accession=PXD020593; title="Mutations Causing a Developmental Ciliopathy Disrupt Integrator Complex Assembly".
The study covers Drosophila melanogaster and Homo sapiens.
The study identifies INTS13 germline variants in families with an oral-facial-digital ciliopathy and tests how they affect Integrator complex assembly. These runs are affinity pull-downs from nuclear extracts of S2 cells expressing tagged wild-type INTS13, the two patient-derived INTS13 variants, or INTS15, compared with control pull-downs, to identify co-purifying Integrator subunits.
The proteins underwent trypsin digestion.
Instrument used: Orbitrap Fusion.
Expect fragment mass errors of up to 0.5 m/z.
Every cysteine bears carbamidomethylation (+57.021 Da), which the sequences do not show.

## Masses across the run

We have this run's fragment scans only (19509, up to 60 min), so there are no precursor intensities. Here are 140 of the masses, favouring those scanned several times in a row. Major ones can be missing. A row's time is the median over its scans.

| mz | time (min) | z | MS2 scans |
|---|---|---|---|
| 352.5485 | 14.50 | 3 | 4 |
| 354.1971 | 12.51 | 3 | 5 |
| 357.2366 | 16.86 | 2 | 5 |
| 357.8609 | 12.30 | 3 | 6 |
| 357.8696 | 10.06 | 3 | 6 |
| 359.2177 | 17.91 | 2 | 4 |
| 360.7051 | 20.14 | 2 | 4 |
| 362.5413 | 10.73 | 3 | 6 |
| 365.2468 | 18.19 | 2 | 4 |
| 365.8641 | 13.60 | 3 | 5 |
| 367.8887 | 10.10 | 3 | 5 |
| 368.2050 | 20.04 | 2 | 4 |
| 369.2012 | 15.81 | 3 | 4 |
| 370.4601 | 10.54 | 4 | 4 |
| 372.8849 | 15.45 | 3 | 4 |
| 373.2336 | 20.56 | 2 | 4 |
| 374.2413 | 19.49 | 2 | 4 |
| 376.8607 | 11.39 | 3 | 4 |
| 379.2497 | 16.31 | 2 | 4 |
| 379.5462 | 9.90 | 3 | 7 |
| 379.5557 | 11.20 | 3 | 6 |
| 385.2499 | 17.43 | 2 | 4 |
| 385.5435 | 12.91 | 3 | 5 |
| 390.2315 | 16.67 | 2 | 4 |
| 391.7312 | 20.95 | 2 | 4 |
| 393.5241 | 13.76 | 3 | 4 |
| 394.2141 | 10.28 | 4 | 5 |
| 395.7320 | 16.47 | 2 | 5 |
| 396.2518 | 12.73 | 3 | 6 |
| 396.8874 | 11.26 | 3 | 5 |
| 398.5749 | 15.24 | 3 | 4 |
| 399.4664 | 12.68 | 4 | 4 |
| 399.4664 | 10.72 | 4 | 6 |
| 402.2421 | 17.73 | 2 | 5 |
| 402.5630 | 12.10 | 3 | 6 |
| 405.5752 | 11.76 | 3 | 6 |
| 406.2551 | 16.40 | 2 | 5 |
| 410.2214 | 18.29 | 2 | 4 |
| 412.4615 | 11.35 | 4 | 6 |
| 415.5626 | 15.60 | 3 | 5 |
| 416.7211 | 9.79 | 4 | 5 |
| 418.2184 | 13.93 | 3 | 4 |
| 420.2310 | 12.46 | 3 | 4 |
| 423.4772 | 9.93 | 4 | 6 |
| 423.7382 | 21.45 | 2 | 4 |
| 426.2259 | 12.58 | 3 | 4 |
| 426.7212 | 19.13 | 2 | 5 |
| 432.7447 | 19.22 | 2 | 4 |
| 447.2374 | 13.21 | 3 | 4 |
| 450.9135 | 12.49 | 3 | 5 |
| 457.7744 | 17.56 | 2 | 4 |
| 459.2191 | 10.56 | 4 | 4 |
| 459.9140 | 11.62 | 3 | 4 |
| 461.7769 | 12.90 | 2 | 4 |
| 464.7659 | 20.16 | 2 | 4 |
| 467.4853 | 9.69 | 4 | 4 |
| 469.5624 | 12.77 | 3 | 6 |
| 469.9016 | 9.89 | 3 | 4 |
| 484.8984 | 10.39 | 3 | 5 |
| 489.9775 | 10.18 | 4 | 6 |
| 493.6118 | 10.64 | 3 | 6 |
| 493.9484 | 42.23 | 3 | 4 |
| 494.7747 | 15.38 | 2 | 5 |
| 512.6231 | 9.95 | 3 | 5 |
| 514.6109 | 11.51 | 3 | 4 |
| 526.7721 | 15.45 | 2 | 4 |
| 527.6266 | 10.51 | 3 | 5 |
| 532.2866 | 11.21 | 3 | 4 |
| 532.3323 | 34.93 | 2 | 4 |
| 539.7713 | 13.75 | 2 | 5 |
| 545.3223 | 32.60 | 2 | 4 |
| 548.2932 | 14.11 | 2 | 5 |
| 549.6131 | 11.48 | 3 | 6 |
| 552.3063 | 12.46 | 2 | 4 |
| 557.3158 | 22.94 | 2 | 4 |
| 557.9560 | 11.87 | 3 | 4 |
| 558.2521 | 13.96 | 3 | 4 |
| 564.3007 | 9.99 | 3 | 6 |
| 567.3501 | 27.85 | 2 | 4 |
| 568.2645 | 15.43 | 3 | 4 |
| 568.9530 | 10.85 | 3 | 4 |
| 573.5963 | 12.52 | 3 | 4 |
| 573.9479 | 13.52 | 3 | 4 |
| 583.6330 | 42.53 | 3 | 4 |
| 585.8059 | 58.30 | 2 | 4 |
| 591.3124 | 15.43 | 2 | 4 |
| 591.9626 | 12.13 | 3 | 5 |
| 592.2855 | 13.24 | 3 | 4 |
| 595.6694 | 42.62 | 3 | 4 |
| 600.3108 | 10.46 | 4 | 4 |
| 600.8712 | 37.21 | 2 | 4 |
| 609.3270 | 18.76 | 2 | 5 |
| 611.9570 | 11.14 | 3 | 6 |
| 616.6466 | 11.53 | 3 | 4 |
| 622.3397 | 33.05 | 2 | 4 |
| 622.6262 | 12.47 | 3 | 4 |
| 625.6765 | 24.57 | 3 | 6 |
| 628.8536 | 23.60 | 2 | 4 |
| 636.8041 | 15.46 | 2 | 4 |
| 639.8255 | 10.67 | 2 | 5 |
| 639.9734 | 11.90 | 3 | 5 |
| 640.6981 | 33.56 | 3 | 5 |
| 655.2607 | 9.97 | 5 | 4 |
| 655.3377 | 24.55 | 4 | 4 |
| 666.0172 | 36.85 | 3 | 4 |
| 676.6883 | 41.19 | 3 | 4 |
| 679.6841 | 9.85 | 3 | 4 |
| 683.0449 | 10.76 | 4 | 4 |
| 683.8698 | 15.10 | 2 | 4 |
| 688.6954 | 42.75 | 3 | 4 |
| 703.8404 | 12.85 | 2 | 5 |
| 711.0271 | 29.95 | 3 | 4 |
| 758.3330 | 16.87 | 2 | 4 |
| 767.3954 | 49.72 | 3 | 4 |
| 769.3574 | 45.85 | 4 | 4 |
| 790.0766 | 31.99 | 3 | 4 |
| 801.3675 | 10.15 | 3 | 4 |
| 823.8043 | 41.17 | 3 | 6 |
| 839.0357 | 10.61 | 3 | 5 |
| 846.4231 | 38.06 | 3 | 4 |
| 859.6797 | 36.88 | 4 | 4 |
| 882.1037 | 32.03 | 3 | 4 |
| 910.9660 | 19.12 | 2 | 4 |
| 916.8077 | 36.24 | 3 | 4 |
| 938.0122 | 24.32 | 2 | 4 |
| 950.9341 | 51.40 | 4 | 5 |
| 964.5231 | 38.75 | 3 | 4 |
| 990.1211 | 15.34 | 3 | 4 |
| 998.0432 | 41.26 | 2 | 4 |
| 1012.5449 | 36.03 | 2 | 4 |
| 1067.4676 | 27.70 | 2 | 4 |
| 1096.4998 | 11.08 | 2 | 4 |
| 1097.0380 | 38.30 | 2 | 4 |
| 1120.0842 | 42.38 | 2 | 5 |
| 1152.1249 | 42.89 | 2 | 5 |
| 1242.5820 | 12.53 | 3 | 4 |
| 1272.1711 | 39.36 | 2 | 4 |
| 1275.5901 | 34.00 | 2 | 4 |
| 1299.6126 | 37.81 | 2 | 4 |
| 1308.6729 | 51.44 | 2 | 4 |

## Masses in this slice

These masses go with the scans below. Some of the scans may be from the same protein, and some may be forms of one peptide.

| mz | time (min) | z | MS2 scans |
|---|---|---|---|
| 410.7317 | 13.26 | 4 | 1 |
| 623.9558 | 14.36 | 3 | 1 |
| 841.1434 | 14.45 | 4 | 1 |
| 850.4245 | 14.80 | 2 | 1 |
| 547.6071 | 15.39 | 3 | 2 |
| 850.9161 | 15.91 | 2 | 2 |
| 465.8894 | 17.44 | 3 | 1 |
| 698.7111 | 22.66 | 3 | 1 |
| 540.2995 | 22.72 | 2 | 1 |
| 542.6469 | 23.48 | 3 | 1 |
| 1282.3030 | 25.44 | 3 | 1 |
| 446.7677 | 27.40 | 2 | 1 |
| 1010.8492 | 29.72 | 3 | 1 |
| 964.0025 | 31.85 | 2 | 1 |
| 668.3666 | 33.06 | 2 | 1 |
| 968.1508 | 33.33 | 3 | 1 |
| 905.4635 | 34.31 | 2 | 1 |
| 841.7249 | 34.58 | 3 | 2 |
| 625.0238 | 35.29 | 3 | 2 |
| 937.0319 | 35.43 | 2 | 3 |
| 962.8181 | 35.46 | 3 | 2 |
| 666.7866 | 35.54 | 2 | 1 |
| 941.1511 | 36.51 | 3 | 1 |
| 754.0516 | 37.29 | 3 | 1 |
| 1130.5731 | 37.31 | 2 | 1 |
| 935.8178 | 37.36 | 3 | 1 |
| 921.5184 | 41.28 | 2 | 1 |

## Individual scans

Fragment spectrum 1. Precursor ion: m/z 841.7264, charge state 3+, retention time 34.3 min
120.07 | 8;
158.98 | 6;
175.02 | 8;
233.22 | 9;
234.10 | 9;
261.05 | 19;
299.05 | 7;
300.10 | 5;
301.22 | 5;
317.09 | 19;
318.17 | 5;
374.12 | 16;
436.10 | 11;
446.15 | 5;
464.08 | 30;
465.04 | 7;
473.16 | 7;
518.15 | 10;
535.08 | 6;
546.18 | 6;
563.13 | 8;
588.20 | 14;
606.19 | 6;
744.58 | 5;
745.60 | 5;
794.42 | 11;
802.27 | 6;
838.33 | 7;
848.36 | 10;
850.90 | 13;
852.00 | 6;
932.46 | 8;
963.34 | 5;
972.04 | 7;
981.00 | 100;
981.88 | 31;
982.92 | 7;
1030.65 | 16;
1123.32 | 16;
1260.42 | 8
Leading candidate: DSNFVPYIVDLHCDLETCLGR (almost certain, 99%)
Protein: YLP motif-containing protein 1 (ZAP3, M9NGY4, Drosophila melanogaster)
Matched peaks: {"y16 2+": 981.00, "b4": 464.08, "b3": 317.09, "y17 2+": 1030.65, "y9": 1123.32, "y5-H2O": 588.20, "y14 2+": 850.90, "a4": 436.10, "y13 2+": 794.42, "y7": 848.36, "b9 2+": 518.15, "y10": 1260.42, "b5": 563.13, "y15 2+": 932.46, "imm F": 120.07, "b3-H2O": 299.05, "b14 2+": 838.33, "y16-H2O 2+": 972.04, "b4 M+1": 465.04, "b5-NH3": 546.18, "y5": 606.19, "a5": 535.08, "b3 2+": 158.98, "b4-H2O": 446.15, "y8": 963.34}

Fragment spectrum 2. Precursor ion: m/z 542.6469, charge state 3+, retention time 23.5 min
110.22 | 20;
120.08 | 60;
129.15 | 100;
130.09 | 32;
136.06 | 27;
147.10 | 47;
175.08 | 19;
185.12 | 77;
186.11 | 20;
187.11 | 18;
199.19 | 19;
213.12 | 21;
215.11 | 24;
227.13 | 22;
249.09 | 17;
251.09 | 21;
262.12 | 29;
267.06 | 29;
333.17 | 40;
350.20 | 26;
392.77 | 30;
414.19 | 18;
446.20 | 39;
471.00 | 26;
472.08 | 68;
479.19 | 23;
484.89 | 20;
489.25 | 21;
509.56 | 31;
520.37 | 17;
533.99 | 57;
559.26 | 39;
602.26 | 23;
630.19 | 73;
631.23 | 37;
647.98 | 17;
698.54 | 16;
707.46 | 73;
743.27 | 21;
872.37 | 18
Leading candidate: VLHEFKELALLADK (almost certain, 99%)
Protein: LD30155p (lost, Q9VN21, Drosophila melanogaster)
Matched peaks: {"y1-H2O": 129.15, "a2": 185.12, "y12 2+": 707.46, "y12 3+": 472.08, "imm F": 120.08, "y1": 147.10, "y3": 333.17, "y5": 559.26, "y4": 446.20, "y13 3+": 509.56, "y2": 262.12, "b3": 350.20, "b4": 479.19, "b2": 213.12, "y8": 872.37, "y12-H2O 2+": 698.54}

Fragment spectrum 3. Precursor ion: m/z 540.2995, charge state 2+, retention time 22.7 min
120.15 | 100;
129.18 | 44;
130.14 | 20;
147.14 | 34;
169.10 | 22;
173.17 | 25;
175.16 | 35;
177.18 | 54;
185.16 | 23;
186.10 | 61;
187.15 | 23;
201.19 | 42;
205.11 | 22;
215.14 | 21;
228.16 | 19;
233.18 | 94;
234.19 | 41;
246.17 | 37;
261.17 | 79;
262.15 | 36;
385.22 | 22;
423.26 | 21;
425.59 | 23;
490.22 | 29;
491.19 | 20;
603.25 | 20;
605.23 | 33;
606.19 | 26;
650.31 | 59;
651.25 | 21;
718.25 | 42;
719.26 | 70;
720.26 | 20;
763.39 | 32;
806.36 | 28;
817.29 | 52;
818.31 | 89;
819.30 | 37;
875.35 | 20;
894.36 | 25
Leading candidate: not identified

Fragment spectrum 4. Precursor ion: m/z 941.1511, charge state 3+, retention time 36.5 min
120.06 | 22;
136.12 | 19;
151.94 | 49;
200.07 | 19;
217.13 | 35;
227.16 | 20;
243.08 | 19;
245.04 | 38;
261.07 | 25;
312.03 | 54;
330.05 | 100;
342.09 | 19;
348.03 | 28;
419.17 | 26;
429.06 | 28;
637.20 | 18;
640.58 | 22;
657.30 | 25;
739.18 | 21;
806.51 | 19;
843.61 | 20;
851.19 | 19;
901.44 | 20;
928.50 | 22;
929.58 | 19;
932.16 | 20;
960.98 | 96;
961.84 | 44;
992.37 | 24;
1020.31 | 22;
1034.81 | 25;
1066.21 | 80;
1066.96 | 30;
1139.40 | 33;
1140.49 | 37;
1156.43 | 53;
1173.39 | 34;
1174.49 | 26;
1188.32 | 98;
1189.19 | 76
Leading candidate: EMSVPFPLPLVHPPAQITDDIM(+15.99)MVK (about even, 50%); alternatively EMSVPFPLPLVHPPAQITDDIMM(+15.99)VK (about even, 40%)
Too few site-determining ions to place the modification firmly.
Protein: RE61424p (Dmel\CG1888, Q7JWH6, Drosophila melanogaster)
Matched peaks for the leading candidate: {"b3-H2O": 330.05, "y21 2+": 1188.32, "y17 2+": 960.98, "y19 2+": 1066.21, "y20 2+": 1139.40, "b3": 348.03, "b4-H2O": 429.06, "a4": 419.17, "b2": 261.07, "imm F": 120.06, "b8": 901.44, "y14 2+": 806.51, "b2-H2O": 243.08, "y5": 637.20}

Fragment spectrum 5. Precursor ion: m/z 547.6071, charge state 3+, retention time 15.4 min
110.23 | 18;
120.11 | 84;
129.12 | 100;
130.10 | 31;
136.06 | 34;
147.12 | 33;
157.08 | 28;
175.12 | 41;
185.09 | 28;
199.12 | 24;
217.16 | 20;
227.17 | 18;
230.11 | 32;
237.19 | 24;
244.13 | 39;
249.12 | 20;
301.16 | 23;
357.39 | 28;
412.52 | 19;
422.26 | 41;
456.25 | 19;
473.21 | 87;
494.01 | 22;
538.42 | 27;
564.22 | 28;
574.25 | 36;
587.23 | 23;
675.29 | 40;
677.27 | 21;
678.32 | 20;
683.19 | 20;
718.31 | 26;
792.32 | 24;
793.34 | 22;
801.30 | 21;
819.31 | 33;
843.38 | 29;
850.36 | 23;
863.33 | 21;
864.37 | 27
Leading candidate: LRSETMTFTTPSNR (almost certain, 99%)
Protein: Replication factor C subunit 3 (RfC38, Q7KLW6, Drosophila melanogaster)
Matched peaks: {"y4": 473.21, "imm F": 120.11, "y1": 175.12, "y6": 675.29, "b4 2+": 244.13, "y5": 574.25, "b2 2+": 136.06, "b7": 819.31, "y1-H2O": 157.08, "b6": 718.31, "y4 2+": 237.19, "b5": 587.23, "b12 2+ or y12-H2O 2+": 677.27, "y4-NH3": 456.25}

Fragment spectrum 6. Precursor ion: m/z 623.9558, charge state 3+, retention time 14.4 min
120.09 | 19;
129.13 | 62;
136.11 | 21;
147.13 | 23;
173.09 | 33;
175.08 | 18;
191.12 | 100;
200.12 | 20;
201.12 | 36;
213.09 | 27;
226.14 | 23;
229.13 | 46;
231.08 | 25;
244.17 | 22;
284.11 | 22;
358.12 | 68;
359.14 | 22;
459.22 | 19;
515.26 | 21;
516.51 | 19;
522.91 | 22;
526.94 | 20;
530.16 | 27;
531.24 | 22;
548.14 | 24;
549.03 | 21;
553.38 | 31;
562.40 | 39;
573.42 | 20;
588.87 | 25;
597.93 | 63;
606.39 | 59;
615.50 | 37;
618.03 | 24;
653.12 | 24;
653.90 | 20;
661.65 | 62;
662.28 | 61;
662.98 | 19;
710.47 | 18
Leading candidate: DKGKYTEETAAQPMETA (highly likely, 90%)
Protein: GEO07453p1 (RpL26, Q9VVU2, Drosophila melanogaster)
Matched peaks: {"y2": 191.12, "b11 2+": 597.93, "b12 2+": 661.65, "b10 2+": 562.40, "b10-H2O 2+": 553.38, "y5-H2O": 530.16, "precursor-H2O 3+": 618.03, "y5": 548.14, "b2-H2O": 226.14, "b2": 244.17, "b3-NH3": 284.11, "imm Y": 136.11, "b9 2+": 526.94, "b13 2+": 710.47}

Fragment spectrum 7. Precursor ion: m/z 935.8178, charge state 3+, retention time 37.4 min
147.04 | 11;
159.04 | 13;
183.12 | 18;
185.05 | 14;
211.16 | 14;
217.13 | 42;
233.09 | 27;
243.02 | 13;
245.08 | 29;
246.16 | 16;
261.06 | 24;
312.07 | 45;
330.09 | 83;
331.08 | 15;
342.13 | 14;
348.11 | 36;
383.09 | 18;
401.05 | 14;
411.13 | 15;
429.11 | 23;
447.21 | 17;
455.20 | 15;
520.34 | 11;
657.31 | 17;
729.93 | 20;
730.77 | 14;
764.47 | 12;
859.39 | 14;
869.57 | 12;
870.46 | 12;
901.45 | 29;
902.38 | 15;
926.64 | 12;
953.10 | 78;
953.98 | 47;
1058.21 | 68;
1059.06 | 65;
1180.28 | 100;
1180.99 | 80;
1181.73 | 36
Leading candidate: EMSVPFPLPLVHPPAQITDDIMMVK (highly likely, 90%)
Protein: RE61424p (Dmel\CG1888, Q7JWH6, Drosophila melanogaster)
Matched peaks: {"y21 2+": 1180.28, "b3-H2O": 330.09, "y17 2+": 953.10, "y19 2+": 1058.21, "b3": 348.11, "b8": 901.45, "a2": 233.09, "b2": 261.06, "b4-H2O": 429.11, "y13 2+": 729.93, "b4": 447.21, "y2": 246.16, "b8 M+1": 902.38, "b2-H2O": 243.02, "y1": 147.04}

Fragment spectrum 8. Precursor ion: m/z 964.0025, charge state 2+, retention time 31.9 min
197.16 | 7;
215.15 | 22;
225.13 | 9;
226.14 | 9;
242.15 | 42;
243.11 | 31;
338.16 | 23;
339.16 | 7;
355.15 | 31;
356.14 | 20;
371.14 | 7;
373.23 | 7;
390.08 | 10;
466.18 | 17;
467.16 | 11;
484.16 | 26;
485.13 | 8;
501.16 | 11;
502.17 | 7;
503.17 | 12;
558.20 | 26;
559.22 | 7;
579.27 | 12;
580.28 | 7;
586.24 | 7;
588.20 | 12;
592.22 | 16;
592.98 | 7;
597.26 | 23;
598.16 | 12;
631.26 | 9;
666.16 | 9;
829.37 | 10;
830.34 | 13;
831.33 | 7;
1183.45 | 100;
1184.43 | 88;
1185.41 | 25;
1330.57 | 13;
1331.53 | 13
Leading candidate: EILQLFPQEQLSYYR (almost certain, 99%)
Protein: RE61424p (Dmel\CG1888, Q7JWH6, Drosophila melanogaster)
Matched peaks: {"y9": 1183.45, "y9 M+1": 1184.43, "b4": 484.16, "y2 or b3-H2O": 338.16, "b5": 597.26, "a2": 215.15, "b3": 356.14, "b4-H2O": 466.18, "y9 2+": 592.22, "y10": 1330.57, "y10 M+1": 1331.53, "b5-H2O": 579.27, "y4": 588.20, "y3": 501.16, "y6": 829.37, "b2-H2O": 225.13, "b4 M+1": 485.13}

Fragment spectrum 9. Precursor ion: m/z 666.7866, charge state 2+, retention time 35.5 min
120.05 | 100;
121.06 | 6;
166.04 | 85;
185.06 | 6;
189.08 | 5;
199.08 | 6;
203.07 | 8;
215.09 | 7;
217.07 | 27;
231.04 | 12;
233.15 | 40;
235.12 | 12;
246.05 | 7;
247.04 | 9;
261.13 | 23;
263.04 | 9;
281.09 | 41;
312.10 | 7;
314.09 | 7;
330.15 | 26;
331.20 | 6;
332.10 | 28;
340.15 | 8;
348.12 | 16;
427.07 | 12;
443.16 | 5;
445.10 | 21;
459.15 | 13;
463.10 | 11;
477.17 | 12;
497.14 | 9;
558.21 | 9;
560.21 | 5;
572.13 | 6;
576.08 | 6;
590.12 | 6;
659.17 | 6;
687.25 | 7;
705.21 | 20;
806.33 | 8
Leading candidate: FLSELDMTDDF (almost certain, 99%)
Protein: Replication factor C subunit 3 (RfC38, Q7KLW6, Drosophila melanogaster)
Matched peaks: {"y1": 166.04, "y2": 281.09, "a2": 233.15, "b3-H2O": 330.15, "b2": 261.13, "b6": 705.21, "b3": 348.12, "b4-H2O": 459.15, "b4": 477.17, "y2-H2O": 263.04, "y4": 497.14, "b6-H2O": 687.25, "b5": 590.12, "b5-H2O": 572.13}

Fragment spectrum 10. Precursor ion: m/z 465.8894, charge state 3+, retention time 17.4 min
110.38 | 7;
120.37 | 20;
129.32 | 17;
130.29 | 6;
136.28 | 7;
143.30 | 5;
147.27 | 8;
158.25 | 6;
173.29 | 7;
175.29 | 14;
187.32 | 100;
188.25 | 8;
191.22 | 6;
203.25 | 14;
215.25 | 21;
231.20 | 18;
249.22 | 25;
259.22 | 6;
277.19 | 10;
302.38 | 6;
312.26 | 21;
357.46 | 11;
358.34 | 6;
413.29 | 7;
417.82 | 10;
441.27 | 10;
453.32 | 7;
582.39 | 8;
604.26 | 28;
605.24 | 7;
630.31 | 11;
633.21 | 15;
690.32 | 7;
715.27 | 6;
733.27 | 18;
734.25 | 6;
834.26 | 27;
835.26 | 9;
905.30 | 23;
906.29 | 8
Leading candidate: TLEFATEYEHR (almost certain, 99%)
Protein: Replication factor C subunit 3 (RfC38, Q7KLW6, Drosophila melanogaster)
Matched peaks: {"a2": 187.32, "y4": 604.26, "y6": 834.26, "y7": 905.30, "y2": 312.26, "b2": 215.25, "y5": 733.27, "y1": 175.29, "y3": 441.27, "y6 2+": 417.82, "y6 M+1": 835.26, "y9-H2O 2+": 582.39, "y7 M+1": 906.29, "y4 M+1": 605.24, "y7 2+": 453.32, "imm Y": 136.28, "y5-H2O": 715.27, "y1-NH3": 158.25, "y5 M+1": 734.25}

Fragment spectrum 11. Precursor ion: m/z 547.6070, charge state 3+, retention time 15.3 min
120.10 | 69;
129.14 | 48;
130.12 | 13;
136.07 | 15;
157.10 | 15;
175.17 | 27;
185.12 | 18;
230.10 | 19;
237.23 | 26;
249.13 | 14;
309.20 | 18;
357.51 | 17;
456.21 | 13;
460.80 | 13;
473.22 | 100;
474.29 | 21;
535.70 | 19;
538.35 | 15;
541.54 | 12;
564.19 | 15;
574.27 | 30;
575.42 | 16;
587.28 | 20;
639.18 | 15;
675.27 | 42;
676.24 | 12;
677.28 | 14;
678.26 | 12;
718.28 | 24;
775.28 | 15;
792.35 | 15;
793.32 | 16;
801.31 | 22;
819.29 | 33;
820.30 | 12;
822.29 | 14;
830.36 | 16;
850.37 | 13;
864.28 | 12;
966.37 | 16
Same precursor as scan 5 and at about the same time. Recurring here: that scan's b5, b6, b7, y1, y4, y4 2+, y5 and y6.
Leading candidate: LRSETMTFTTPSNR (almost certain, 99%)
Protein: Replication factor C subunit 3 (RfC38, Q7KLW6, Drosophila melanogaster)
Matched peaks: {"y4": 473.22, "imm F": 120.10, "y6": 675.27, "b7": 819.29, "y5": 574.27, "y1": 175.17, "y4 2+": 237.23, "b6": 718.28, "b7-H2O": 801.31, "y4 M+1": 474.29, "b5": 587.28, "b8": 966.37, "y1-H2O": 157.10, "b12 2+ or y12-H2O 2+": 677.28, "y7": 822.29, "y4-NH3": 456.21, "y6 M+1": 676.24, "precursor-H2O 3+": 541.54, "b7 M+1": 820.30}

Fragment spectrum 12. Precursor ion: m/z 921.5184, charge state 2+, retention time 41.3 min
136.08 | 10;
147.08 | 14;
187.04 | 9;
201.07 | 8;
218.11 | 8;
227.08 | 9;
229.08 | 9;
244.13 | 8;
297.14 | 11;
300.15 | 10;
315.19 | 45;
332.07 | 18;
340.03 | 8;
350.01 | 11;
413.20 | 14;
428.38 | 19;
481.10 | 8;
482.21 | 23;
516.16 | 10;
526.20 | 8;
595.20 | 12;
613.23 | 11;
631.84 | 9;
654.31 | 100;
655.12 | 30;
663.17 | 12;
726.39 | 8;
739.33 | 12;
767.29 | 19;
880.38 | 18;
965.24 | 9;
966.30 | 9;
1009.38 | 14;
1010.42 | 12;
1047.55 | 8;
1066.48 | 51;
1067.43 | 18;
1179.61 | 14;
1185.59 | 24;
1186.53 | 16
Leading candidate: YSVLEALGELIPELPAK (almost certain, 99%)
Protein: RE32990p (Rbf2, Q9VF04, Drosophila melanogaster)
Matched peaks: {"y6": 654.31, "y10": 1066.48, "y3": 315.19, "y6 M+1": 655.12, "y7": 767.29, "y8": 880.38, "b3-H2O": 332.07, "y10 M+1": 1067.43, "y11": 1179.61, "y9": 1009.38, "y1": 147.08, "b6": 663.17, "y3-H2O": 297.14, "b3": 350.01, "y2-NH3": 201.07, "a10": 1047.55, "y2": 218.11}

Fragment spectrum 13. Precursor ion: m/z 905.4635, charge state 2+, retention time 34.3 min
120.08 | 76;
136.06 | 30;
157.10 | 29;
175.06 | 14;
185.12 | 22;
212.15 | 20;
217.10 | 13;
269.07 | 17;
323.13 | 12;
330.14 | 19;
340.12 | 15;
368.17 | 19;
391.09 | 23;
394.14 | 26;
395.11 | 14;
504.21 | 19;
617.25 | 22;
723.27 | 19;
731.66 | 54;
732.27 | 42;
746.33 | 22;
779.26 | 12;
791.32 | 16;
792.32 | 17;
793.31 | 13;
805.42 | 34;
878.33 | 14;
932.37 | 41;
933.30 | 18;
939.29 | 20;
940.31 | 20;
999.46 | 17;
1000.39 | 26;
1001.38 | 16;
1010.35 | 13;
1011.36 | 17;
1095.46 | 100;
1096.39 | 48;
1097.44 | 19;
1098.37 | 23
Leading candidate: LSFPNGVYWELLSER (almost certain, 99%)
Protein: LD30155p (lost, Q9VN21, Drosophila melanogaster)
Matched peaks: {"y8": 1095.46, "imm F": 120.08, "y12 2+": 731.66, "y8 M+1": 1096.39, "y7": 932.37, "y13 2+": 805.42, "imm Y": 136.06, "y1-H2O": 157.10, "y3": 391.09, "y5": 617.25, "y6": 746.33, "b3-H2O": 330.14, "y4": 504.21, "y7 M+1": 933.30, "b8": 878.33, "y1": 175.06}

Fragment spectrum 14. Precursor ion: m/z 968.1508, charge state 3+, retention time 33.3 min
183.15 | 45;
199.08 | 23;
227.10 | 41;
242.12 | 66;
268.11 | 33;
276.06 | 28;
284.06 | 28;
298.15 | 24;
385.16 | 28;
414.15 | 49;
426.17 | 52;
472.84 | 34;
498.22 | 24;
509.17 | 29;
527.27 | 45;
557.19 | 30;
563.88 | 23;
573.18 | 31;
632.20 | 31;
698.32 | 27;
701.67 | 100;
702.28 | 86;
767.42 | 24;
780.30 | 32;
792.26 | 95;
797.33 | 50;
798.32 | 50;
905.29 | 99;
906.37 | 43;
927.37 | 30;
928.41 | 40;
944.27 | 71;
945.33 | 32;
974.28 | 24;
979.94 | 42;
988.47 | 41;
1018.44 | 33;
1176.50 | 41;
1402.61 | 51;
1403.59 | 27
Leading candidate: ATLQIGNVM(+15.99)PLSQMPEGTIICNLEEK (highly likely, 95%)
Protein: Large ribosomal subunit protein uL2 (RpL8, Q9V3G1, Drosophila melanogaster)
Matched peaks: {"y7": 905.29, "y6": 792.26, "b9": 944.27, "y12": 1402.61, "b8": 797.33, "b4": 414.15, "b5": 527.27, "y7 M+1": 906.37, "y17 2+": 979.94, "y10": 1176.50, "b3-H2O": 268.11, "y8": 1018.44, "b8-NH3": 780.30, "b9 M+1": 945.33, "y5": 632.20, "b9-NH3": 927.37, "b5-H2O": 509.17, "y2": 276.06, "y12 M+1": 1403.59, "b7": 698.32, "y13 2+": 767.42}

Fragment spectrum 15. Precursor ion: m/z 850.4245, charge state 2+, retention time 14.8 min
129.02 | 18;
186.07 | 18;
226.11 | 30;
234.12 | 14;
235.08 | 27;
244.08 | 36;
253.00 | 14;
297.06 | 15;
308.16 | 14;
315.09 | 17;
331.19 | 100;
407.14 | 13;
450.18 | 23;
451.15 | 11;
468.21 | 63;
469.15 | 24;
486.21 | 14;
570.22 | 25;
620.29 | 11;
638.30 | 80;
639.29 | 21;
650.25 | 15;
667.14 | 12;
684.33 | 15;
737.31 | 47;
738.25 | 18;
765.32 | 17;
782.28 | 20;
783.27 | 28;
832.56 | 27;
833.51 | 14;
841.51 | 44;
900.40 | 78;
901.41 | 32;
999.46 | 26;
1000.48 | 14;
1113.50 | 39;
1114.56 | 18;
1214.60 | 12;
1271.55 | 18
Leading candidate: ENANGTNVYVGIHPSK (almost certain, 99%)
Protein: GEO07453p1 (RpL26, Q9VVU2, Drosophila melanogaster)
Matched peaks: {"y3": 331.19, "y6": 638.30, "y8": 900.40, "y4": 468.21, "y7": 737.31, "precursor-H2O 2+": 841.51, "y10": 1113.50, "b2": 244.08, "y8 M+1": 901.41, "b8-NH3": 783.27, "y9": 999.46, "b6-NH3": 570.22, "y4-H2O": 450.18, "y6 M+1": 639.29, "b8-H2O": 782.28, "y10 M+1": 1114.56, "y12": 1271.55, "y7 M+1": 738.25, "y1-H2O": 129.02, "b3": 315.09, "b3-H2O": 297.06, "b7-NH3 or y13-H2O 2+": 684.33, "b5": 486.21, "y2": 234.12, "y9 M+1": 1000.48, "y11": 1214.60, "y6-H2O": 620.29}

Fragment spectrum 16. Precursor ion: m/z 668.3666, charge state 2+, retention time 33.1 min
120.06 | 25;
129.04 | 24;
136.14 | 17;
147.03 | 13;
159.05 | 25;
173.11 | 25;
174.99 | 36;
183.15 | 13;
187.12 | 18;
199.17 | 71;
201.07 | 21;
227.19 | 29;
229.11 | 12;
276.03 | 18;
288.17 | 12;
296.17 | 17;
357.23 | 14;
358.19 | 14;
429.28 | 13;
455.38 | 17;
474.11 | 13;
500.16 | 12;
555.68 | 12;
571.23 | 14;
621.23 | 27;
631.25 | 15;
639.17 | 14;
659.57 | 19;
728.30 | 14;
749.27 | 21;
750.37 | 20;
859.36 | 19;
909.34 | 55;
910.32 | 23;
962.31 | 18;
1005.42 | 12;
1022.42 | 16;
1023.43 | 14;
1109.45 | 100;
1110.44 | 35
Leading candidate: LLSLCQFWLR (almost certain, 99%)
Protein: BcDNA.LD23876 (Dmel\CG11970, Q9Y0Z1, Drosophila melanogaster)
Matched peaks: {"y8": 1109.45, "a2": 199.17, "y6": 909.34, "y1": 174.99, "y8 M+1": 1110.44, "b2": 227.19, "y4": 621.23, "imm F": 120.06, "imm W": 159.05, "y6 M+1": 910.32, "y5": 749.27, "precursor-H2O 2+": 659.57, "y6 2+": 455.38, "b3-H2O": 296.17, "y7": 1022.42, "y3": 474.11, "y2": 288.17, "y7-NH3": 1005.42, "y8 2+": 555.68}

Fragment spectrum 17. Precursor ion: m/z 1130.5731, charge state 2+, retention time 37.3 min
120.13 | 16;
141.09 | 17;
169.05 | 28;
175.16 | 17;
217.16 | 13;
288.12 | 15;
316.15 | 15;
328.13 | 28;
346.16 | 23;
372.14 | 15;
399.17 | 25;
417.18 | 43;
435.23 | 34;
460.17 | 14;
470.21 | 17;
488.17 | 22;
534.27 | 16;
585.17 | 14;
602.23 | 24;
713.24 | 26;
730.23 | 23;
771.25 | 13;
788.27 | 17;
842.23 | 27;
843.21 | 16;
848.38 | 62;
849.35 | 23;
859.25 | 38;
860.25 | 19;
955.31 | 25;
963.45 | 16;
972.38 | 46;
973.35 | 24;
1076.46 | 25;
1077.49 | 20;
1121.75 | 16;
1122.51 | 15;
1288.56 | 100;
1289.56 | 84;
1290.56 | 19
Leading candidate: APFTANQEIPDLDWQVFLR (almost certain, 99%)
Protein: Replication factor C subunit 3 (RfC38, Q7KLW6, Drosophila melanogaster)
Matched peaks: {"y10": 1288.56, "y10 M+1": 1289.56, "y6": 848.38, "b9": 972.38, "b4": 417.18, "b8": 859.25, "y3": 435.23, "b2": 169.05, "b8-NH3": 842.23, "b7-NH3": 713.24, "b4-H2O": 399.17, "y8": 1076.46, "b9-NH3": 955.31, "b6": 602.23, "b9 M+1": 973.35, "b7": 730.23, "y6 M+1": 849.35, "b5": 488.17, "y8 M+1": 1077.49, "b8 M+1": 860.25, "y1": 175.16, "b5-H2O": 470.21, "a2": 141.09, "imm F": 120.13, "y4": 534.27, "b8-NH3 M+1": 843.21, "precursor-H2O 2+": 1121.75, "y7": 963.45, "b3": 316.15, "y2 or a3": 288.12, "a5": 460.17, "b6-NH3": 585.17}

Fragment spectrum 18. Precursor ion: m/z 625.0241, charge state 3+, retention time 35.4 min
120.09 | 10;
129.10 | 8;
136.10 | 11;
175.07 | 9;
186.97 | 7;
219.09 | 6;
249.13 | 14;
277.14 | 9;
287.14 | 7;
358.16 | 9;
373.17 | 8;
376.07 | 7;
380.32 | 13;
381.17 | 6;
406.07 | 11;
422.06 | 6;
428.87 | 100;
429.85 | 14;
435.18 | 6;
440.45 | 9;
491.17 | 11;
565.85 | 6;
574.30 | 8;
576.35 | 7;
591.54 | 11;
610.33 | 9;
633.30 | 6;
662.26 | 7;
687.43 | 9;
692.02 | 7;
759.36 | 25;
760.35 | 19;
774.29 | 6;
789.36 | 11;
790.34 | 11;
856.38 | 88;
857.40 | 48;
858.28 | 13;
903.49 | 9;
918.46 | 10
Leading candidate: LYELLTQGVPPNLIFR (almost certain, 99%)
Protein: Replication factor C subunit 3 (RfC38, Q7KLW6, Drosophila melanogaster)
Matched peaks: {"y7 2+": 428.87, "y7": 856.38, "y7 M+1": 857.40, "y6": 759.36, "a2": 249.13, "y6 2+": 380.32, "y14-NH3 2+ or y14-H2O 2+": 790.34, "b3": 406.07, "imm Y": 136.10, "imm F": 120.09, "b8": 918.46, "y1": 175.07, "b2": 277.14, "y5": 662.26, "y3": 435.18}

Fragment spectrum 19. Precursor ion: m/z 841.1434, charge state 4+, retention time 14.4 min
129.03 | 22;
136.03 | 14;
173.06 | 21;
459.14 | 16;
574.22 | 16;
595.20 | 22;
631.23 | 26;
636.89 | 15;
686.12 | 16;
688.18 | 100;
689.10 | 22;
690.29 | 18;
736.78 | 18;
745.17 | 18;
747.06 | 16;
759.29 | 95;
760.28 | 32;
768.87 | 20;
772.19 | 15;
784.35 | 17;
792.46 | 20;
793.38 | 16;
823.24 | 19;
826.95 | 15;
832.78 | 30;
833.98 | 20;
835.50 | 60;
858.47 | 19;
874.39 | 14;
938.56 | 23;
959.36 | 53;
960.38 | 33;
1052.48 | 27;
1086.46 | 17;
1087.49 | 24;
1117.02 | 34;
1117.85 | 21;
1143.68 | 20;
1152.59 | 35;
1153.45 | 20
Leading candidate: KSASSTGANAGAGEDGKADAQN(+0.98)GGEAVTVAGGDVGGAR (about even, 40%); alternatively KSASSTGAN(+0.98)AGAGEDGKADAQNGGEAVTVAGGDVGGAR (about even, 40%)
Too few site-determining ions to place the modification firmly.
Protein: LD30155p (lost, Q9VN21, Drosophila melanogaster), if the peptide is right
Matched peaks for the leading candidate: {"y8": 688.18, "y9": 759.29, "b28 3+": 835.50, "y11": 959.36, "b26 2+": 1152.59, "b25 2+": 1117.02, "y11 M+1": 960.38, "y9 M+1": 760.28, "b24 2+": 1052.48, "y7": 631.23, "y24 2+": 1087.49, "y8 M+1": 689.10, "b14 2+": 595.20, "b26-H2O 2+": 1143.68, "b26 3+": 768.87, "y10": 858.47, "b25 3+ or b17 2+": 745.17, "y5": 459.14, "y6": 574.22, "b20 2+": 874.39}

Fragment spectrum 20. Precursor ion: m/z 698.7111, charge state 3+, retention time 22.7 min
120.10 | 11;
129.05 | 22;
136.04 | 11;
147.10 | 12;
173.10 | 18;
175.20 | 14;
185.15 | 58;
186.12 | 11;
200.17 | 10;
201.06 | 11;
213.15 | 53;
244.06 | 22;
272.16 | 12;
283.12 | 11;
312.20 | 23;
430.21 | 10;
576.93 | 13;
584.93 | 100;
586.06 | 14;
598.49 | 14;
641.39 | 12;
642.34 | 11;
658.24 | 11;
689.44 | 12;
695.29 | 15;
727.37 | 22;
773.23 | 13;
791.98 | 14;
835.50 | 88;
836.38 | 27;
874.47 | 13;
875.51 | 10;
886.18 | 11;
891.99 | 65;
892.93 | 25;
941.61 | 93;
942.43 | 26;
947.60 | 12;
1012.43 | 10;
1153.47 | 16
Leading candidate: VIVISEGDELTKDAQHALR (highly likely, 90%)
Protein: Replication factor C subunit 3 (RfC38, Q7KLW6, Drosophila melanogaster)
Matched peaks: {"y17 2+": 941.61, "y15 2+": 835.50, "y16 2+": 891.99, "a2": 185.15, "b2": 213.15, "b3": 312.20, "y6": 695.29, "y1": 175.20, "y14 2+": 791.98, "y10 2+": 576.93, "b6 or y11 2+": 641.39}

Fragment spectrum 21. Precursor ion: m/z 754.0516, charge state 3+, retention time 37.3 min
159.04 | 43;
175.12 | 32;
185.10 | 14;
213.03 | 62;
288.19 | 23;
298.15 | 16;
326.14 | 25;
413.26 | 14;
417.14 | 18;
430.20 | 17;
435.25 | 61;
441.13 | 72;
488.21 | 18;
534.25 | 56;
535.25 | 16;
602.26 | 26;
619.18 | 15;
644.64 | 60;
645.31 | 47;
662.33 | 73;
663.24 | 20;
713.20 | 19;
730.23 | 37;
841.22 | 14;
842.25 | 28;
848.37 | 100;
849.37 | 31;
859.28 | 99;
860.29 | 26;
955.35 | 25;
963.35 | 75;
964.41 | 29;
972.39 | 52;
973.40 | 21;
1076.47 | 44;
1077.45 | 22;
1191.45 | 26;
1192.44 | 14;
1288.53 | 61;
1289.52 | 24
The same neutral mass as scan 17, in a different charge state and at about the same time. Recurring here: that scan's b9, y1, y3, y4, y6, y7, y8 and y10.
Leading candidate: APFTANQEIPDLDWQVFLR (almost certain, 99%)
Protein: Replication factor C subunit 3 (RfC38, Q7KLW6, Drosophila melanogaster)
Matched peaks: {"y6": 848.37, "b8": 859.28, "y7": 963.35, "y5": 662.33, "y10": 1288.53, "y3": 435.25, "y10 2+": 644.64, "y4": 534.25, "b9": 972.39, "y8": 1076.47, "imm W": 159.04, "b7": 730.23, "y1": 175.12, "y6 M+1": 849.37, "y7 M+1": 964.41, "b8-NH3": 842.25, "b6": 602.26, "b8 M+1": 860.29, "y9": 1191.45, "b9-NH3": 955.35, "y10 M+1": 1289.52, "y2": 288.19, "y8 M+1": 1077.45, "b9 M+1": 973.40, "y5 M+1": 663.24, "b7-NH3": 713.20, "b5": 488.21, "b4": 417.14, "b8 2+": 430.20, "b3-H2O": 298.15, "y9 M+1": 1192.44, "b8-H2O": 841.22}

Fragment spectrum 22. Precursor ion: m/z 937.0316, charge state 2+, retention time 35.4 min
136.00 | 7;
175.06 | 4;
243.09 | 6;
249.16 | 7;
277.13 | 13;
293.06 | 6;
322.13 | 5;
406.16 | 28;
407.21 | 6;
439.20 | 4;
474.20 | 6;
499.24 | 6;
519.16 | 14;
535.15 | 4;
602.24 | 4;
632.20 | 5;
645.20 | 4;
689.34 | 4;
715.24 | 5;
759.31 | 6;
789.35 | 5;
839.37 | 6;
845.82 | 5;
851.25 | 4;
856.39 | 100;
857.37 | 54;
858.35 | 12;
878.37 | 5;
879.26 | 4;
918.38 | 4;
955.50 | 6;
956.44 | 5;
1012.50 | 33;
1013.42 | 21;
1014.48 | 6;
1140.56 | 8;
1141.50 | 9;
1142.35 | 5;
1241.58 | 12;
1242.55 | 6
Same neutral mass as scan 18, in a different charge state and at about the same time. The peaks in common include scan 18's b2, b3, b8, y1, y6 and y7.
Leading candidate: LYELLTQGVPPNLIFR (almost certain, 99%)
Protein: Replication factor C subunit 3 (RfC38, Q7KLW6, Drosophila melanogaster)
Matched peaks: {"y7": 856.39, "y7 M+1": 857.37, "y9": 1012.50, "b3": 406.16, "y9 M+1": 1013.42, "b4": 519.16, "b2": 277.13, "y11": 1241.58, "y10": 1140.56, "a2": 249.16, "imm Y": 136.00, "y7-NH3": 839.37, "y8": 955.50, "b3 M+1": 407.21, "y11 M+1": 1242.55, "y6": 759.31, "y2": 322.13, "b5": 632.20, "b6-H2O": 715.24, "y1": 175.06, "b8": 918.38, "y5-NH3": 645.20}

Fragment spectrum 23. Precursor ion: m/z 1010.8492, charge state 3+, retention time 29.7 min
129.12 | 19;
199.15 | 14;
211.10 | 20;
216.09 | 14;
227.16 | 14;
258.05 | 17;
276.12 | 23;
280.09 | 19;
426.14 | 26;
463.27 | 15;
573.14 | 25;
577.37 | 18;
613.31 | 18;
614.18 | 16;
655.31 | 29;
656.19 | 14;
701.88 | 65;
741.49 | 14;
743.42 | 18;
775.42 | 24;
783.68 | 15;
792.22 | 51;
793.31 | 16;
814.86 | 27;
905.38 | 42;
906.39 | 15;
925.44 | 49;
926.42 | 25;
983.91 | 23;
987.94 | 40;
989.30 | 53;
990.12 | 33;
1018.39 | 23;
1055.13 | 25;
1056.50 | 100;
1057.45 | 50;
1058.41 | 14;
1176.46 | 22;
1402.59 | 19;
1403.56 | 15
Compared with scan 14, this peptide measures about 128.10 Da heavier. The peaks in common include that scan's y2, y6, y7, y8, y10 and y12. Shifted by that mass: scan 14's b5 to 655.31 (b6 here), b8 to 925.44 (b9 here).
Leading candidate: KATLQIGNVMPLSQM(+15.99)PEGTIICNLEEK (highly likely, 90%)
Protein: Large ribosomal subunit protein uL2 (RpL8, Q9V3G1, Drosophila melanogaster)
Matched peaks: {"b10": 1056.50, "y12 2+": 701.88, "y6": 792.22, "b10 M+1": 1057.45, "b9": 925.44, "y7": 905.38, "y17 2+": 987.94, "b6": 655.31, "b15 2+": 814.86, "b9 M+1": 926.42, "y13 2+": 775.42, "y2": 276.12, "y8": 1018.39, "y10": 1176.46, "y12": 1402.59, "b11 2+": 577.37, "y2-H2O": 258.05, "y6 M+1": 793.31, "b9 2+": 463.27, "y7 M+1": 906.39, "y12 M+1": 1403.56, "b6 M+1": 656.19, "b14 2+": 741.49}

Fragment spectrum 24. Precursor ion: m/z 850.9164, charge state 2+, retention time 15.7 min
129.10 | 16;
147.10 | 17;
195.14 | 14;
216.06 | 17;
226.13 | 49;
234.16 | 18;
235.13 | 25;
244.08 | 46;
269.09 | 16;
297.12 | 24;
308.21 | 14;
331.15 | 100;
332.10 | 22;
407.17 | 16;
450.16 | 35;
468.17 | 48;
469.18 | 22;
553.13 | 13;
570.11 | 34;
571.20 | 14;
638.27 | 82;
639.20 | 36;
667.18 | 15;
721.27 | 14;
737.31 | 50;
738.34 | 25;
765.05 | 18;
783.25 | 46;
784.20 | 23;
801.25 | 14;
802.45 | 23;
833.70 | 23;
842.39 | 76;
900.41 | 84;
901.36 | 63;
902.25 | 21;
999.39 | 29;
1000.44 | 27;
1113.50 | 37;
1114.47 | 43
Compared with scan 15, the neutral mass is about 0.98 Da heavier. Recurring here: scan 15's y2, y3, y4, y6, y7, y8, y9 and y10.
Leading candidate: ENAN(+0.98)GTNVYVGIHPSK (highly likely, 90%)
Protein: GEO07453p1 (RpL26, Q9VVU2, Drosophila melanogaster)
Matched peaks: {"y3": 331.15, "y8": 900.41, "y6": 638.27, "y7": 737.31, "y4": 468.17, "b8-H2O": 783.25, "b2": 244.08, "y10": 1113.50, "y6 M+1": 639.20, "b6-H2O": 570.11, "y9": 999.39, "y7 M+1": 738.34, "b3-H2O": 297.12, "y2": 234.16, "a2 or y2-H2O": 216.06, "y1": 147.10, "y1-H2O": 129.10, "b8": 801.25}

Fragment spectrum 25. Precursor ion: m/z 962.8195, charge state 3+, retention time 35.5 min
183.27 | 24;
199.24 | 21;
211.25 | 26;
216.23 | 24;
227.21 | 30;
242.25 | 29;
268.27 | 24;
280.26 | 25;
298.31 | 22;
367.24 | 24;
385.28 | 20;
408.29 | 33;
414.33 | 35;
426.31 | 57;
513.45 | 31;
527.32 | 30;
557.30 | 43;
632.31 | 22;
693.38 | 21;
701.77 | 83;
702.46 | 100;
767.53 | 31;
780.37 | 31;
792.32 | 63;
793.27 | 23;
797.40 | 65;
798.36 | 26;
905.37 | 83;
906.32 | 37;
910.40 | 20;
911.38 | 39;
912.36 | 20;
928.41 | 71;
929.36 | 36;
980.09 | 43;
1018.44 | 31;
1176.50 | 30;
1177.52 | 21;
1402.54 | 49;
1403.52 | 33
Against scan 14, this peptide measures about 15.99 Da lighter. The peaks in common include scan 14's y5, y6, y7, y8, y10, y12, y13 2+ and y17 2+. Moved by the same mass: scan 14's b9 to 928.41.
Leading candidate: ATLQIGNVMPLSQMPEGTIICNLEEK (highly likely, 90%)
Protein: Large ribosomal subunit protein uL2 (RpL8, Q9V3G1, Drosophila melanogaster)
Matched peaks: {"y12 2+": 701.77, "y7": 905.37, "b9": 928.41, "b8": 797.40, "y6": 792.32, "y12": 1402.54, "y17 2+": 980.09, "b9-NH3": 911.38, "y7 M+1": 906.32, "b9 M+1": 929.36, "y12 M+1": 1403.52, "y13 2+": 767.53, "y8": 1018.44, "b8-NH3": 780.37, "y10": 1176.50, "b5": 527.32, "b8 M+1": 798.36, "y6 M+1": 793.27, "y5": 632.31, "y10 M+1": 1177.52, "b9-NH3 M+1": 912.36, "b9-H2O": 910.40}

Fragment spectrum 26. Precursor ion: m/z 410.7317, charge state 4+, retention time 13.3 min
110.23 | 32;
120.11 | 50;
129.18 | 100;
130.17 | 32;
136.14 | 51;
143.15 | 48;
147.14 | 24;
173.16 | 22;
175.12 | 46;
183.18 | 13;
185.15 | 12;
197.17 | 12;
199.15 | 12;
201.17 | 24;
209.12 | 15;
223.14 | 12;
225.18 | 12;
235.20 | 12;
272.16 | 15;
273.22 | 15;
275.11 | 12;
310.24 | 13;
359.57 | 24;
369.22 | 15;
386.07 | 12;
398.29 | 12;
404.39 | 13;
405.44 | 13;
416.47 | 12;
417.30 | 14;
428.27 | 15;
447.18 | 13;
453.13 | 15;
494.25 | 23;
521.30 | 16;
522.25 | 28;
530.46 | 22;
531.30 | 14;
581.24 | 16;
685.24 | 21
Leading candidate: none found

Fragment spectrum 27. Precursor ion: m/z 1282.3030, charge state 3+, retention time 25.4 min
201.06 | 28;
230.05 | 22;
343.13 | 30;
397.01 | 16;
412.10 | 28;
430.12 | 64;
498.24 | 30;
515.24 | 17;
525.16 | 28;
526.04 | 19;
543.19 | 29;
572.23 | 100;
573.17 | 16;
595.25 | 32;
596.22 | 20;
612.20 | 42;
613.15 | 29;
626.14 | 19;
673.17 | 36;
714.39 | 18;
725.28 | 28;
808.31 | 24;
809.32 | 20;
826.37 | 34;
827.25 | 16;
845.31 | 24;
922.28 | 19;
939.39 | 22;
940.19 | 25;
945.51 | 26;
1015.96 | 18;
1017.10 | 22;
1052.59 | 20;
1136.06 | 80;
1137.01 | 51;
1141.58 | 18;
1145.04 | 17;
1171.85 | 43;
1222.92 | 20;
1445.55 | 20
Leading candidate: SLNDLSLTITTGGETAPAAAAGEGGEKAESAETATPVQTK (about even, 60%)
Protein: LD30155p (lost, Q9VN21, Drosophila melanogaster), if the peptide is right
Matched peaks: {"y5": 572.23, "y24 2+": 1136.06, "b4": 430.12, "y25 2+": 1171.85, "b6-H2O": 612.20, "y6": 673.17, "b8-H2O": 826.37, "b5": 543.19, "b2": 201.06, "b7-H2O or y23 3+": 725.28, "b5-H2O": 525.16, "b4-H2O": 412.10, "y19 2+": 945.51, "y8": 845.31, "y2-H2O": 230.05, "b9-H2O": 939.39, "b11-H2O": 1141.58, "a5": 515.24, "b8-H2O M+1": 827.25, "y5 M+1": 573.17}

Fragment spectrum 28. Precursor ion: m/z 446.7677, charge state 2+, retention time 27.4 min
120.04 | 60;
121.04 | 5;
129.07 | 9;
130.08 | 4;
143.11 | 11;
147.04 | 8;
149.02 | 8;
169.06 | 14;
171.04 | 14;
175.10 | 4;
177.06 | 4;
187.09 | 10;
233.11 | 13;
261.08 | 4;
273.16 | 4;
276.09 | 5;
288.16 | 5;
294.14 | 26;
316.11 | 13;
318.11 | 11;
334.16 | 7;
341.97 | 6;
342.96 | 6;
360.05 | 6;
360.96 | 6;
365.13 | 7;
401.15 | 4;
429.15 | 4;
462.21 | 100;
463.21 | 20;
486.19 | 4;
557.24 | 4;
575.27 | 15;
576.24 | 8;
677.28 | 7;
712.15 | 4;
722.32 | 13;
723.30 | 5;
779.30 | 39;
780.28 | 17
Leading candidate: LGFLPAFK (almost certain, 99%)
Protein: Insulator binding factor 2 (Ibf2, Q9VHG6, Drosophila melanogaster)
Matched peaks: {"y4": 462.21, "imm F": 120.04, "y7": 779.30, "y2": 294.14, "y4 M+1": 463.21, "y7 M+1": 780.28, "y5": 575.27, "b2": 171.04, "y6": 722.32, "b3": 318.11, "a2": 143.11, "y1-H2O": 129.07, "y1": 147.04, "y3": 365.13, "y6 M+1": 723.30, "y2-H2O": 276.09, "y5 2+": 288.16, "y5-H2O": 557.24}

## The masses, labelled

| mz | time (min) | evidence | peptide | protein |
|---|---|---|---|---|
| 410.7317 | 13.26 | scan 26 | unknown | - |
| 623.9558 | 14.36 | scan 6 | DKGKYTEETAAQPMETA | RpL26 |
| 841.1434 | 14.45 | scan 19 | KSASSTGANAGAGEDGKADAQN(+0.98)GGEAVTVAGGDVGGAR (only a guess) | lost, if the peptide is right |
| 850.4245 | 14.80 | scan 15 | ENANGTNVYVGIHPSK | RpL26 |
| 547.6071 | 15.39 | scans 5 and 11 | LRSETMTFTTPSNR | RfC38 |
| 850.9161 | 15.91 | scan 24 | ENAN(+0.98)GTNVYVGIHPSK | RpL26 |
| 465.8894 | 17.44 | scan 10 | TLEFATEYEHR | RfC38 |
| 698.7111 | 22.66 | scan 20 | VIVISEGDELTKDAQHALR | RfC38 |
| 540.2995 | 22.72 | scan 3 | unknown | - |
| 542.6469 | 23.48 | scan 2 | VLHEFKELALLADK | lost |
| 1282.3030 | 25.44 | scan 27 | SLNDLSLTITTGGETAPAAAAGEGGEKAESAETATPVQTK (uncertain) | lost, if the peptide is right |
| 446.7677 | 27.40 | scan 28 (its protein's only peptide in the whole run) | LGFLPAFK | Ibf2 (rests on one peptide) |
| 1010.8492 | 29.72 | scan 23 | KATLQIGNVMPLSQM(+15.99)PEGTIICNLEEK | RpL8 |
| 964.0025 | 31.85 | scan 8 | EILQLFPQEQLSYYR | RE61424p (Q7JWH6) |
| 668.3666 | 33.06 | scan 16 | LLSLCQFWLR | BcDNA.LD23876 (Q9Y0Z1) |
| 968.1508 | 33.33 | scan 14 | ATLQIGNVM(+15.99)PLSQMPEGTIICNLEEK | RpL8 |
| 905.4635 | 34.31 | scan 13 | LSFPNGVYWELLSER | lost |
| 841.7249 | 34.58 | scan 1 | DSNFVPYIVDLHCDLETCLGR | ZAP3 |
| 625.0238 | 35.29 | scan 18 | LYELLTQGVPPNLIFR | RfC38 |
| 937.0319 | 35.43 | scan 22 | LYELLTQGVPPNLIFR | RfC38 |
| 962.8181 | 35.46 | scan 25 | ATLQIGNVMPLSQMPEGTIICNLEEK | RpL8 |
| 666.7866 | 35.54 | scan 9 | FLSELDMTDDF | RfC38 |
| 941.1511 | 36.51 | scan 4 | EMSVPFPLPLVHPPAQITDDIM(+15.99)MVK (site uncertain) | RE61424p (Q7JWH6) |
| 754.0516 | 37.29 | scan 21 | APFTANQEIPDLDWQVFLR | RfC38 |
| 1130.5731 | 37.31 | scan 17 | APFTANQEIPDLDWQVFLR | RfC38 |
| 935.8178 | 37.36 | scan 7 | EMSVPFPLPLVHPPAQITDDIMMVK | RE61424p (Q7JWH6) |
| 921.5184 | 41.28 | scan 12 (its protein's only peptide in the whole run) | YSVLEALGELIPELPAK | Rbf2 (rests on one peptide) |

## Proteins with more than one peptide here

- Scans 2 and 13: 2 peptides of LD30155p (lost, Q9VN21, Drosophila melanogaster). These scans cover residues 93-106 and 242-256 of its 545 residues. Scans 19 and 27 may belong here too.
- Scans 4, 7 and 8: 2 peptides of RE61424p (Dmel\CG1888, Q7JWH6, Drosophila melanogaster). These scans cover residues 171-195 and 294-308 of its 372 residues.
- Scans 5, 9, 10, 11, 17, 18, 20, 21 and 22: 6 peptides of Replication factor C subunit 3 (RfC38, Q7KLW6, Drosophila melanogaster). These scans cover residues 106-119, 170-188, 277-295, 317-332, 350-360 and 385-395 of its 395 residues.
- Scans 6, 15 and 24: 2 peptides of GEO07453p1 (RpL26, Q9VVU2, Drosophila melanogaster). These scans cover residues 88-103 and 133-149 of its 149 residues.
- Scans 14, 23 and 25: 2 peptides of Large ribosomal subunit protein uL2 (RpL8, Q9V3G1, Drosophila melanogaster). These scans cover residues 93-119 of its 256 residues.